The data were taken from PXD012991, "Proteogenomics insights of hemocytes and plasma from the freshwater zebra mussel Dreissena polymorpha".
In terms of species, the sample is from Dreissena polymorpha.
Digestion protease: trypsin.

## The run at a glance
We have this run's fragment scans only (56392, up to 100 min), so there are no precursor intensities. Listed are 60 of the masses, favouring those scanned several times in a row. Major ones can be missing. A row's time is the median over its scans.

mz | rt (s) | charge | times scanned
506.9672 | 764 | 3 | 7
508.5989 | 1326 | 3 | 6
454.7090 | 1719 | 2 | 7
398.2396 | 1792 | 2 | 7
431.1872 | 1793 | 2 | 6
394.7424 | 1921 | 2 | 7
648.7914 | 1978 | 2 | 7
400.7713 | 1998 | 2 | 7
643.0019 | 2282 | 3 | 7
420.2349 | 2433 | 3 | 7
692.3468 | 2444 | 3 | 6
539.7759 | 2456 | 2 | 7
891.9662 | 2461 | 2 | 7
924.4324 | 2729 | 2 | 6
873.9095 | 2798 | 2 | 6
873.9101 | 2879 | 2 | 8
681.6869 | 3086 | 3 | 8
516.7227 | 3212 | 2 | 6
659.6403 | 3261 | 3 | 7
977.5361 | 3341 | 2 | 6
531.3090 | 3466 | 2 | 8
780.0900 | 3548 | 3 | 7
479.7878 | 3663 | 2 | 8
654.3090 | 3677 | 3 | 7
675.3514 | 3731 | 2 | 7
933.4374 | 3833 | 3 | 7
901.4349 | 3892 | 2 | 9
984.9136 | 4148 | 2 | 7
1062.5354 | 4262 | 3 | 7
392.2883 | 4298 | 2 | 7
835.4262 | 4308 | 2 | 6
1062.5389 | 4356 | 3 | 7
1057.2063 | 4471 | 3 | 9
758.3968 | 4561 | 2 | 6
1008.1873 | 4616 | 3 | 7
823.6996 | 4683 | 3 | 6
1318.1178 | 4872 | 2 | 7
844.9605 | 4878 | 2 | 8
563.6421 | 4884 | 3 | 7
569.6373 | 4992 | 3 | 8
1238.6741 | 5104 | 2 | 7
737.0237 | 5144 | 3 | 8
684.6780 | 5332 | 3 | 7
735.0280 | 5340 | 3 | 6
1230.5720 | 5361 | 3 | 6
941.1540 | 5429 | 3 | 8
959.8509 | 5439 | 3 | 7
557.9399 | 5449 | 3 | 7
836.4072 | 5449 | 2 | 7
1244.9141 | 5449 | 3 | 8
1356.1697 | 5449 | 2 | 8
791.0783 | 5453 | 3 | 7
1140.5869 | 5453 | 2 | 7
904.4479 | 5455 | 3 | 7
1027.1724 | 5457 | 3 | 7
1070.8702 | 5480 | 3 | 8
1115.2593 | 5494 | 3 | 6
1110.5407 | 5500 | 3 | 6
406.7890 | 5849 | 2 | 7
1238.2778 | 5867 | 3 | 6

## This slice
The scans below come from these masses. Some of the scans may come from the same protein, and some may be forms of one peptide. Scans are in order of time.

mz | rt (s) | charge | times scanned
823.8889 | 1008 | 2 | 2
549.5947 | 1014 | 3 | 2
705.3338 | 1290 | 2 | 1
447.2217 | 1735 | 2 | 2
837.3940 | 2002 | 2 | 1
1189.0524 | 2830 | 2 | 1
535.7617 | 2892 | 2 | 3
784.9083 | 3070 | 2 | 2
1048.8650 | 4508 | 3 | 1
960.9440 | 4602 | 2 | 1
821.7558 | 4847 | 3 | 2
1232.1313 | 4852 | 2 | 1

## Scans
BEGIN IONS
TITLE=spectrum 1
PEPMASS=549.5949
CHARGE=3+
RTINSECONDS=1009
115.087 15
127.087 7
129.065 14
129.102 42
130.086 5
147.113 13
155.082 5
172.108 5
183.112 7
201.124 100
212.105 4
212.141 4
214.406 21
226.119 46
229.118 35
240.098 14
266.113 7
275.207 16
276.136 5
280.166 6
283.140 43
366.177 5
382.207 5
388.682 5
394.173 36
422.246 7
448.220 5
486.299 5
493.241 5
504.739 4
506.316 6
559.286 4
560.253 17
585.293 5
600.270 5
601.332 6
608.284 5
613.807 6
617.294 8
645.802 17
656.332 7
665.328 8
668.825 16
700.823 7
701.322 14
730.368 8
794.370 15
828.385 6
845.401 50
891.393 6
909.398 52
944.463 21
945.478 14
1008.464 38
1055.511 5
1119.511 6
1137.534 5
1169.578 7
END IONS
Top candidate: VEQGPQVDEDQM[Oxidation]KK - 99%
From: aldehyde dehydrogenase (NAD(+)) (DPMN_103504, A0A9D4HA63)
Peak identities: 201.124 = a2 | 909.398 = y7 | 845.401 = y7-CH4SO | 226.119 = PQ internal | 283.140 = QGP internal | 129.102 = y1-H2O | 1008.464 = y8 | 229.118 = b2 | 944.463 = y8-CH4SO | 645.802 = y11²⁺ | 560.253 = y9-NH3²⁺ | 275.207 = y2 | 794.370 = y6 | 701.322 = y12-NH3²⁺ | 147.113 = y1 | 730.368 = y6-CH4SO | 617.294 = y10²⁺ | 665.328 = y5 | 127.087 = GP-CO internal | 700.823 = y12-H2O²⁺ | 1169.578 = y10-CH4SO | 422.246 = y3 | 613.807 = y11-CH4SO²⁺ | 891.393 = y7-H2O | 601.332 = y5-CH4SO | 155.082 = GP internal | 608.284 = y10-H2O²⁺ | 382.207 = GPQV internal | 493.241 = b5-H2O | 276.136 = M[Oxidation]K internal | 585.293 = y10-CH4SO²⁺ | 388.682 = y6-H2O²⁺ | 130.086 = y1-NH3 | 504.739 = y8²⁺

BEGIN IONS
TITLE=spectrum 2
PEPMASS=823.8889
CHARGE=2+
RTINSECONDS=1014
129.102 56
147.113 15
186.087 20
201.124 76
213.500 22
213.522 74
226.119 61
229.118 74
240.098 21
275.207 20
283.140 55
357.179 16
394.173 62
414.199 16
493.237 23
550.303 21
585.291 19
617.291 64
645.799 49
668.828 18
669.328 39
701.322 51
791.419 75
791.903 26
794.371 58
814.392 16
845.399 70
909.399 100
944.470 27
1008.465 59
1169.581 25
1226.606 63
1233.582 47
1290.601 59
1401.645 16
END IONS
Same neutral mass as scan 1, in a different charge state and at about the same time. Shared peaks include scan 1's b2, y1, y2, y6, y7, y8, y10²⁺ and y11²⁺.
Top candidate: VEQGPQVDEDQM[Oxidation]KK - 99%
From: aldehyde dehydrogenase (NAD(+)) (DPMN_103504, A0A9D4HA63)
Peak identities: 909.399 = y7 | 201.124 = a2 | 229.118 = b2 | 845.399 = y7-CH4SO | 617.291 = y10²⁺ | 1226.606 = y11-CH4SO | 226.119 = PQ internal | 1008.465 = y8 | 1290.601 = y11 | 794.371 = y6 | 129.102 = y1-H2O | 283.140 = QGP internal | 701.322 = y12-NH3²⁺ | 645.799 = y11²⁺ | 1233.582 = y10 | 944.470 = y8-CH4SO | 1169.581 = y10-CH4SO | 493.237 = b5-H2O | 550.303 = y4 | 275.207 = y2 | 186.087 = QG internal | 585.291 = y10-CH4SO²⁺ | 1401.645 = y12-NH3 | 414.199 = b4 | 357.179 = b3 | 147.113 = y1

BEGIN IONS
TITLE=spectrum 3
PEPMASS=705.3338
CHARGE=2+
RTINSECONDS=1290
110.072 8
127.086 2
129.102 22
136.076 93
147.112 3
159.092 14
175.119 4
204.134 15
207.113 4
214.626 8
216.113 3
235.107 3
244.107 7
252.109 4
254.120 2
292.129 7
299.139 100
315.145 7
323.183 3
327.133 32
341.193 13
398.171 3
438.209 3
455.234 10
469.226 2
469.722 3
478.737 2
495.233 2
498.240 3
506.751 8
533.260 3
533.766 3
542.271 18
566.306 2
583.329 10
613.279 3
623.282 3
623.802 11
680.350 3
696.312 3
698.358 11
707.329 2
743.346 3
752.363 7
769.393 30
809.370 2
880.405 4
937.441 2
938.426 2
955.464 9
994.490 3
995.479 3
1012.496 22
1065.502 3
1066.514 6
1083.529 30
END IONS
Top candidate: YYAGWADKNHGK - 99%
From: aldehyde dehydrogenase (NAD(+)) (DPMN_103504, A0A9D4HA63)
Peak identities: 299.139 = a2 | 136.076 = imm(Y) | 327.133 = b2 | 769.393 = y7 | 1083.529 = y10 | 1012.496 = y9 | 129.102 = y1-H2O | 542.271 = y10²⁺ | 204.134 = y2 | 159.092 = imm(W) | 341.193 = y3 | 698.358 = y6 | 623.802 = y11²⁺ | 455.234 = y4 | 583.329 = y5 | 955.464 = y8 | 506.751 = y9²⁺ | 110.072 = imm(H) | 315.145 = AGW internal | 752.363 = y7-NH3 | 292.129 = YAG internal | 244.107 = GW internal | 1066.514 = y10-NH3 | 252.109 = NH internal | 207.113 = YA-CO internal | 147.112 = y1 | 498.240 = y9-NH3²⁺ | 235.107 = YA internal | 216.113 = GW-CO internal | 533.766 = y10-H2O²⁺ isotope | 398.171 = b3 | 533.260 = y10-H2O²⁺ | 994.490 = y9-H2O | 438.209 = y4-NH3 | 680.350 = y6-H2O | 469.722 = y8-NH3²⁺ | 623.282 = b11-H2O²⁺ | 323.183 = y3-H2O | 995.479 = y9-NH3 | 566.306 = y5-NH3 | 495.233 = DKNH internal

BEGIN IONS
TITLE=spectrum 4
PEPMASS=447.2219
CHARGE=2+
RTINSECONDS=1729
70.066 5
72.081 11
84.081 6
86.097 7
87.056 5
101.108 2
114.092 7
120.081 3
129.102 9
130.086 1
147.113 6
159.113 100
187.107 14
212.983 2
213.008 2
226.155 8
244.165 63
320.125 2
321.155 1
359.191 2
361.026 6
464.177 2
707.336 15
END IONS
Top candidate: SVGSGFDPK - 99%
From: aldehyde dehydrogenase (NAD(+)) (DPMN_103504, A0A9D4HA63)
Peak identities: 159.113 = a2 | 244.165 = y2 | 707.336 = y7 | 187.107 = b2 | 72.081 = imm(V) | 129.102 = y1-H2O | 226.155 = y2-H2O | 84.081 = imm(K-NH3) | 147.113 = y1 | 70.066 = imm(P) | 120.081 = imm(F) | 359.191 = y3 | 101.108 = imm(K) | 320.125 = GFD internal | 130.086 = y1-NH3

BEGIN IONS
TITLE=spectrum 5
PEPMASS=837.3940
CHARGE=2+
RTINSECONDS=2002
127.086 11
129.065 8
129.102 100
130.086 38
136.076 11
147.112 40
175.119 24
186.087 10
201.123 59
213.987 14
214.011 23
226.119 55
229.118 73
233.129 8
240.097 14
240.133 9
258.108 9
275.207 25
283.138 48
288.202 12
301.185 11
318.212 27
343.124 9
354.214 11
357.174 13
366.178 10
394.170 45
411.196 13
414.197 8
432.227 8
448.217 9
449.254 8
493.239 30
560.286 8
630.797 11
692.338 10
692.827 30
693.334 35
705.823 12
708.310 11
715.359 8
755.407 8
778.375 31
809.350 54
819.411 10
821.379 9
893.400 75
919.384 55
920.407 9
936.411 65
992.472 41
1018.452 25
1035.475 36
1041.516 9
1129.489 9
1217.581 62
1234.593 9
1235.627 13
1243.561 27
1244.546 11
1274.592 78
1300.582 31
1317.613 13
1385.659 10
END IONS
Compared with scan 2, the neutral mass is about 27.01 Da heavier. Recurring here: scan 2's b2, b3, b4 and y1. Moved by the same mass, divided by the ion's charge: scan 2's y6 to 821.379, y7 to 936.411, y8 to 1035.475, y10²⁺ to 630.797, y11 to 1317.613.
Top candidate: VEQGPQVDEDQMK[Carbamyl]K - 90%
From: aldehyde dehydrogenase (NAD(+)) (DPMN_103504, A0A9D4HA63)
Peak identities: 129.102 = y1-H2O | 229.118 = b2 | 936.411 = y7 | 201.123 = a2 | 919.384 = y7-NH3 | 283.138 = QGP internal | 147.112 = y1 | 130.086 = y1-NH3 | 1035.475 = y8 | 1300.582 = y11-NH3 | 493.239 = b5-H2O | 318.212 = y2 | 1243.561 = y10-NH3 | 1018.452 = y8-NH3 | 411.196 = QGPQ internal | 357.174 = b3 | 1317.613 = y11 | 301.185 = y2-NH3 | 630.797 = y10²⁺ | 692.338 = y5 | 821.379 = y6 | 560.286 = y4-NH3 | 432.227 = y3-NH3 | 414.197 = b4 | 449.254 = y3

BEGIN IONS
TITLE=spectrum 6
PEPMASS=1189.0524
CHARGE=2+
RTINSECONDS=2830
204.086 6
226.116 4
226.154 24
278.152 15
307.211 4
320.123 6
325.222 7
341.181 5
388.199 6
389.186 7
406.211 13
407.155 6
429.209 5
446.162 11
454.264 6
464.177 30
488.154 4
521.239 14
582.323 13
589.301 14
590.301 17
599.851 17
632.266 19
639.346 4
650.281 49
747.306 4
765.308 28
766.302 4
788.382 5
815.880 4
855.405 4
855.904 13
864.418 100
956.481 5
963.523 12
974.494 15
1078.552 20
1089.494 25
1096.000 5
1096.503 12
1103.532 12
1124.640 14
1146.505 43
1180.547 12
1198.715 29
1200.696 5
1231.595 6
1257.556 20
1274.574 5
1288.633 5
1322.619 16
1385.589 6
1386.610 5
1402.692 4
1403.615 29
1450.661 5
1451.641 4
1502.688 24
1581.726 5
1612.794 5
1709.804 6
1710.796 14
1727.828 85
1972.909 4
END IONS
Top candidate: SVGSGFDPKVEQGPQVDEDQMK - 99%
From: aldehyde dehydrogenase (NAD(+)) (DPMN_103504, A0A9D4HA63)
Peak identities: 864.418 = b17²⁺ | 1727.828 = b17 | 650.281 = b7 | 1146.505 = y10 | 1403.615 = y12 | 765.308 = y6 | 1089.494 = y9 | 1502.688 = y13 | 226.154 = PK internal | 1257.556 = y11-NH3 | 632.266 = b7-H2O | 278.152 = y2 | 974.494 = b10 | 521.239 = y4 | 1710.796 = b17-NH3 | 855.904 = b17-NH3²⁺ | 582.323 = PKVEQ internal | 406.211 = y3 | 1180.547 = prec-NH3²⁺ | 1103.532 = b11 | 1096.503 = y20²⁺ isotope | 389.186 = y3-NH3 | 325.222 = PKV internal | 1231.595 = b12 | 407.155 = SGFD internal | 388.199 = y3-H2O | 454.264 = PKVE internal | 320.123 = GFD internal | 1709.804 = b17-H2O | 1385.589 = y12-H2O | 341.181 = DPK internal | 1274.574 = y11 | 1386.610 = y12-NH3 | 1288.633 = b13 | 956.481 = b10-H2O | 1612.794 = b16 | 1096.000 = y20²⁺ | 855.405 = b17-H2O²⁺ | 226.116 = b3-H2O | 639.346 = PKVEQG internal | 747.306 = y6-H2O | 815.880 = y14²⁺ | 1972.909 = y17-NH3

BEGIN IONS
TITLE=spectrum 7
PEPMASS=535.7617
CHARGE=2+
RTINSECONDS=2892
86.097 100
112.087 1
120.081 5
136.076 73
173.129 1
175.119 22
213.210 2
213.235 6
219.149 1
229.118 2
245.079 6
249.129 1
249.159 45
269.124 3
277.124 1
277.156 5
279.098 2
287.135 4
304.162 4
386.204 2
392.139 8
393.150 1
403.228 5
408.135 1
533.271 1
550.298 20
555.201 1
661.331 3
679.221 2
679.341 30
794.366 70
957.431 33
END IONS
Top candidate: IYDEFVER - 99%
From: aldehyde dehydrogenase (NAD(+)) (DPMN_103504, A0A9D4HA63)
Peak identities: 86.097 = imm(L/I) | 136.076 = imm(Y) | 794.366 = y6 | 249.159 = a2 | 957.431 = y7 | 679.341 = y5 | 175.119 = y1 | 550.298 = y4 | 245.079 = DE internal | 403.228 = y3 | 120.081 = imm(F) | 277.156 = b2 | 304.162 = y2 | 287.135 = y2-NH3 | 661.331 = y5-H2O | 279.098 = YD internal | 386.204 = y3-NH3 | 229.118 = VE internal | 112.087 = imm(R-NH3) | 533.271 = y4-NH3

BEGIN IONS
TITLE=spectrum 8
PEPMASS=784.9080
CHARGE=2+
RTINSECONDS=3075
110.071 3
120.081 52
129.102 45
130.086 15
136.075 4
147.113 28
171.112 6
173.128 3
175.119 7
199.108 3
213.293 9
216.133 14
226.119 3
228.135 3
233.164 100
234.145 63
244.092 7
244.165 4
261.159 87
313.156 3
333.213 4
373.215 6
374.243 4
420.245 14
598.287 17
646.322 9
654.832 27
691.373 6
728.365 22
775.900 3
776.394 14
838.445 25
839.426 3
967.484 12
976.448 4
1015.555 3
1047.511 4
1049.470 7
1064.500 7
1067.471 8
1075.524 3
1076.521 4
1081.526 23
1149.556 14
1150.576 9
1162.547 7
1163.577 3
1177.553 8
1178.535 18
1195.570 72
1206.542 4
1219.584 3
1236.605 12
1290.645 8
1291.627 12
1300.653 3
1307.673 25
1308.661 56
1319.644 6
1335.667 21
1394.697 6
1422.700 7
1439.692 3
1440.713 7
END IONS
Top candidate: LFINNEFRDSVSK - 99%
From: aldehyde dehydrogenase (NAD(+)) (DPMN_103504, A0A9D4HA63)
Peak identities: 233.164 = a2 | 261.159 = b2 | 1195.570 = y10 | 234.145 = y2 | 1308.661 = y11 | 120.081 = imm(F) | 129.102 = y1-H2O | 147.113 = y1 | 654.832 = y11²⁺ | 1307.673 = a11 | 838.445 = y7 | 1081.526 = y9 | 728.365 = y12²⁺ | 1335.667 = b11 | 1178.535 = y10-NH3 | 598.287 = y10²⁺ | 130.086 = y1-NH3 | 216.133 = y2-H2O | 420.245 = y4 | 776.394 = prec-NH3²⁺ | 1236.605 = b10 | 1291.627 = y11-NH3 | 967.484 = y8 | 646.322 = y11-NH3²⁺ | 1177.553 = y10-H2O | 1290.645 = y11-H2O | 1064.500 = y9-NH3 | 1422.700 = b12 | 244.092 = NE internal | 1394.697 = a12 | 691.373 = y6 | 374.243 = b3 | 333.213 = y3 | 228.135 = IN internal | 775.900 = prec-H2O²⁺ | 1219.584 = b10-NH3

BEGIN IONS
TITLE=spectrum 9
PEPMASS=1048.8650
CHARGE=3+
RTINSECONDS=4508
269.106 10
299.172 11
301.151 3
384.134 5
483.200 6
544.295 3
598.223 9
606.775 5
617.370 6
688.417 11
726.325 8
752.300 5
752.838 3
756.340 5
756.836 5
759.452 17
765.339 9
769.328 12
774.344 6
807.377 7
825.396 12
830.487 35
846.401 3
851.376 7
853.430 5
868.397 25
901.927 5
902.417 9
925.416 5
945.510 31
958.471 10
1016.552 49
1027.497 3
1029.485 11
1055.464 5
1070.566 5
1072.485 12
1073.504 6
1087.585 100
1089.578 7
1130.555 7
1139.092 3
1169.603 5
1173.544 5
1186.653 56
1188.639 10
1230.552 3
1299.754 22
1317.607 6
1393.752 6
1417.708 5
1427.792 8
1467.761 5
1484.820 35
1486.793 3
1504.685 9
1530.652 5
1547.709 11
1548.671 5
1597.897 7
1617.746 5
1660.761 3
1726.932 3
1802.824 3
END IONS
Top candidate: HMDVDK[Carbamyl]VGFTGSTEIGQLVAADAAASNLKR - 90%
From: aldehyde dehydrogenase (NAD(+)) (DPMN_103504, A0A9D4HA63)
Peak identities: 1087.585 = y11 | 1186.653 = y12 | 1016.552 = y10 | 1484.820 = y15 | 830.487 = y8 | 945.510 = y9 | 868.397 = b7 | 1299.754 = y13 | 759.452 = y7 | 769.328 = b6 | 1072.485 = b9 | 688.417 = y6 | 299.172 = IGQ internal | 1029.485 = b19²⁺ | 1188.639 = y24²⁺ | 269.106 = b2 | 598.223 = b5 | 765.339 = b14-H2O²⁺ | 1427.792 = y14 | 1597.897 = y16 | 851.376 = b7-NH3 | 617.370 = y5 | 483.200 = b4 | 774.344 = b14²⁺ | 1317.607 = b12 | 1070.566 = y11-NH3 | 1173.544 = b10 | 384.134 = b3 | 1530.652 = b14-NH3 | 752.300 = b6-NH3 | 925.416 = b8 | 606.775 = b11-H2O²⁺ | 1055.464 = b9-NH3 | 544.295 = y11²⁺ | 1726.932 = y17 | 301.151 = AAAS internal | 1660.761 = b15 | 1139.092 = y23²⁺ | 1230.552 = b11

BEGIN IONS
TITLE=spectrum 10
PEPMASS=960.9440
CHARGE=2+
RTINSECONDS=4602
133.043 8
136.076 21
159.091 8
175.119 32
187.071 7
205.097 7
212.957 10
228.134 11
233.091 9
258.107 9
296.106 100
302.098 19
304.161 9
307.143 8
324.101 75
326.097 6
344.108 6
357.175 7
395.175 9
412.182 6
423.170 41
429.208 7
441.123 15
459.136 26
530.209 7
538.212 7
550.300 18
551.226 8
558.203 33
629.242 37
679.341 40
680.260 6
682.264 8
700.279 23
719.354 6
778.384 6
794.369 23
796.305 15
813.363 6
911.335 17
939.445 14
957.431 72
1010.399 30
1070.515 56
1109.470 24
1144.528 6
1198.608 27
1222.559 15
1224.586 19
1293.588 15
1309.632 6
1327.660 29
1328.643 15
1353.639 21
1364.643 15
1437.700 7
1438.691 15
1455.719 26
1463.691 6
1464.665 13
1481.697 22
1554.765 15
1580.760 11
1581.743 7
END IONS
Compared with scan 7, the neutral mass is about 850.36 Da heavier. Shared peaks include that scan's y1, y2, y4, y5, y6 and y7.
Top candidate: C[Carbamidomethyl]YVQEK[Carbamyl]IYDEFVER - 65%; alternatively something else - 35%
From: aldehyde dehydrogenase (NAD(+)) (DPMN_103504, A0A9D4HA63), if the peptide is right
Peak identities: 296.106 = a2 | 324.101 = b2 | 957.431 = y7 | 1070.515 = y8 | 423.170 = b3 | 679.341 = y5 | 175.119 = y1 | 794.369 = y6 | 1481.697 = y11-NH3 | 136.076 = imm(Y) | 1353.639 = y10-NH3 | 1224.586 = y9-NH3 | 550.300 = y4 | 228.134 = VQ internal | 1580.760 = y12-NH3 | 395.175 = a3 | 304.161 = y2 | 258.107 = QE internal | 133.043 = a1 | 551.226 = b4 | 357.175 = VQE internal | 429.208 = QEK[Carbamyl] internal

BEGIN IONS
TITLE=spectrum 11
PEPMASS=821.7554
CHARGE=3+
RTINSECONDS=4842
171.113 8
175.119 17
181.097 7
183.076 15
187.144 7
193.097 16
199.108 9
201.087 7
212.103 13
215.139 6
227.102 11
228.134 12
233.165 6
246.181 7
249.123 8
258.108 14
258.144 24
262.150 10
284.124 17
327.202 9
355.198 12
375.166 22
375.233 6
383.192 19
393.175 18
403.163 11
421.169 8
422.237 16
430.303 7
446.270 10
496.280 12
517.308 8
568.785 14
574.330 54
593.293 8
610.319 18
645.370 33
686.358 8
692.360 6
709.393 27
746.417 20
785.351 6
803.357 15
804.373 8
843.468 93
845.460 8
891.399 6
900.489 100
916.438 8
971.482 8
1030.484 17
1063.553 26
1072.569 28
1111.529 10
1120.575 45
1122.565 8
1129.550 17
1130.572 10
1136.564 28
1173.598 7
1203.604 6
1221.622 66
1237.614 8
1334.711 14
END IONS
Top candidate: EAGYPEGVLNVITGYGPTAGAAISR - 99%
From: aldehyde dehydrogenase (NAD(+)) (DPMN_103504, A0A9D4HA63)
Peak identities: 900.489 = y10 | 843.468 = y9 | 1221.622 = y13 | 574.330 = y6 | 1120.575 = y12 | 645.370 = y7 | 1063.553 = y11 | 375.166 = GYGP internal | 746.417 = y8 | 383.192 = PEGV internal | 393.175 = a4 | 610.319 = PEGVLN internal | 175.119 = y1 | 284.124 = PEG internal | 1129.550 = b11 | 1030.484 = b10 | 422.237 = y9²⁺ | 803.357 = b8 | 183.076 = b2-H2O | 1334.711 = y14 | 258.108 = b3 | 496.280 = PEGVL internal | 228.134 = LN internal | 227.102 = PE internal | 403.163 = b4-H2O | 446.270 = y4 | 262.150 = y2 | 327.202 = VLN internal | 199.108 = PT internal | 421.169 = b4 | 517.308 = y5 | 171.113 = PT-CO internal | 916.438 = b9 | 201.087 = b2 | 187.144 = IT-CO internal | 181.097 = PT-H2O internal | 375.233 = y3 | 215.139 = IT internal | 1203.604 = y13-H2O | 785.351 = b8-H2O

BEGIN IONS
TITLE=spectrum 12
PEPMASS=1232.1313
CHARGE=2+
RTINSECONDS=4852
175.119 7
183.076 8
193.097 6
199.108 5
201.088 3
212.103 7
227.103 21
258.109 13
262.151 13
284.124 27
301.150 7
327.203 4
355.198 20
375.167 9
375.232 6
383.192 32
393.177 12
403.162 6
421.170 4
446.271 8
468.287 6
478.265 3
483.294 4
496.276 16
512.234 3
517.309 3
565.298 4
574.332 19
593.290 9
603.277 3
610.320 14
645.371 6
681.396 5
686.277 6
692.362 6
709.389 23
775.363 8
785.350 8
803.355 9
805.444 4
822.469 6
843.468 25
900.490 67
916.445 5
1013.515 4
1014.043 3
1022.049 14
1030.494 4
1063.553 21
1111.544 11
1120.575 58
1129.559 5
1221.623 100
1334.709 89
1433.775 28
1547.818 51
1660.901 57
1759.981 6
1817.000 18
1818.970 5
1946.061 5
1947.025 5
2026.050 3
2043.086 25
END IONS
Same neutral mass as scan 11, at another charge and at about the same time. Shared peaks include scan 11's y6, y7, y9, y10, y11, y12, y13 and y14.
Top candidate: EAGYPEGVLNVITGYGPTAGAAISR - 99%
From: aldehyde dehydrogenase (NAD(+)) (DPMN_103504, A0A9D4HA63)
Peak identities: 1221.623 = y13 | 1334.709 = y14 | 900.490 = y10 | 1120.575 = y12 | 1660.901 = y17 | 1547.818 = y16 | 383.192 = PEGV internal | 1433.775 = y15 | 284.124 = PEG internal | 2043.086 = y21 | 843.468 = y9 | 1063.553 = y11 | 227.103 = PE internal | 574.332 = y6 | 1817.000 = y19 | 496.276 = PEGVL internal | 610.320 = PEGVLN internal | 1022.049 = y21²⁺ | 262.151 = y2 | 258.109 = b3 | 393.177 = a4 | 1111.544 = b11-H2O | 375.167 = GYGP internal | 803.355 = b8 | 446.271 = y4 | 183.076 = b2-H2O | 775.363 = a8 | 785.350 = b8-H2O | 301.150 = TAGA internal | 175.119 = y1 | 645.371 = y7 | 403.162 = b4-H2O | 375.232 = y3 | 1759.981 = y18 | 686.277 = b7-H2O | 916.445 = b9 | 199.108 = PT internal | 1129.559 = b11 | 421.170 = b4 | 327.203 = VLN internal | 1030.494 = b10 | 2026.050 = y21-NH3 | 517.309 = y5 | 201.088 = b2

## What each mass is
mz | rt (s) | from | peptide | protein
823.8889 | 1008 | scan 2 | VEQGPQVDEDQM[Oxidation]KK | aldehyde dehydrogenase (NAD(+)) (A0A9D4HA63)
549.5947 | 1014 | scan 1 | VEQGPQVDEDQM[Oxidation]KK | aldehyde dehydrogenase (NAD(+)) (A0A9D4HA63)
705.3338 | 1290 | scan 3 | YYAGWADKNHGK | aldehyde dehydrogenase (NAD(+)) (A0A9D4HA63)
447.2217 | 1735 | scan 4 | SVGSGFDPK | aldehyde dehydrogenase (NAD(+)) (A0A9D4HA63)
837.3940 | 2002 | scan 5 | VEQGPQVDEDQMK[Carbamyl]K | aldehyde dehydrogenase (NAD(+)) (A0A9D4HA63)
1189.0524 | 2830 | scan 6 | SVGSGFDPKVEQGPQVDEDQMK | aldehyde dehydrogenase (NAD(+)) (A0A9D4HA63)
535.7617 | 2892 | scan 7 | IYDEFVER | aldehyde dehydrogenase (NAD(+)) (A0A9D4HA63)
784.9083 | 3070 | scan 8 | LFINNEFRDSVSK | aldehyde dehydrogenase (NAD(+)) (A0A9D4HA63)
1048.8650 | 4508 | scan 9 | HMDVDK[Carbamyl]VGFTGSTEIGQLVAADAAASNLKR | aldehyde dehydrogenase (NAD(+)) (A0A9D4HA63)
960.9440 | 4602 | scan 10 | C[Carbamidomethyl]YVQEK[Carbamyl]IYDEFVER (uncertain) | aldehyde dehydrogenase (NAD(+)) (A0A9D4HA63), if the peptide is right
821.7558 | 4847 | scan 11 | EAGYPEGVLNVITGYGPTAGAAISR | aldehyde dehydrogenase (NAD(+)) (A0A9D4HA63)
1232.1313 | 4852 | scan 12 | EAGYPEGVLNVITGYGPTAGAAISR | aldehyde dehydrogenase (NAD(+)) (A0A9D4HA63)

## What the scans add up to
- Scans 1, 2, 3, 4, 5, 6, 7, 8, 9, 11 and 12: 8 peptides of aldehyde dehydrogenase (NAD(+)) (DPMN_103504, A0A9D4HA63). These scans cover residues 42-54, 151-162, 230-284, 334-341 and 350-372 of its 520 residues. Scan 10 may belong here too.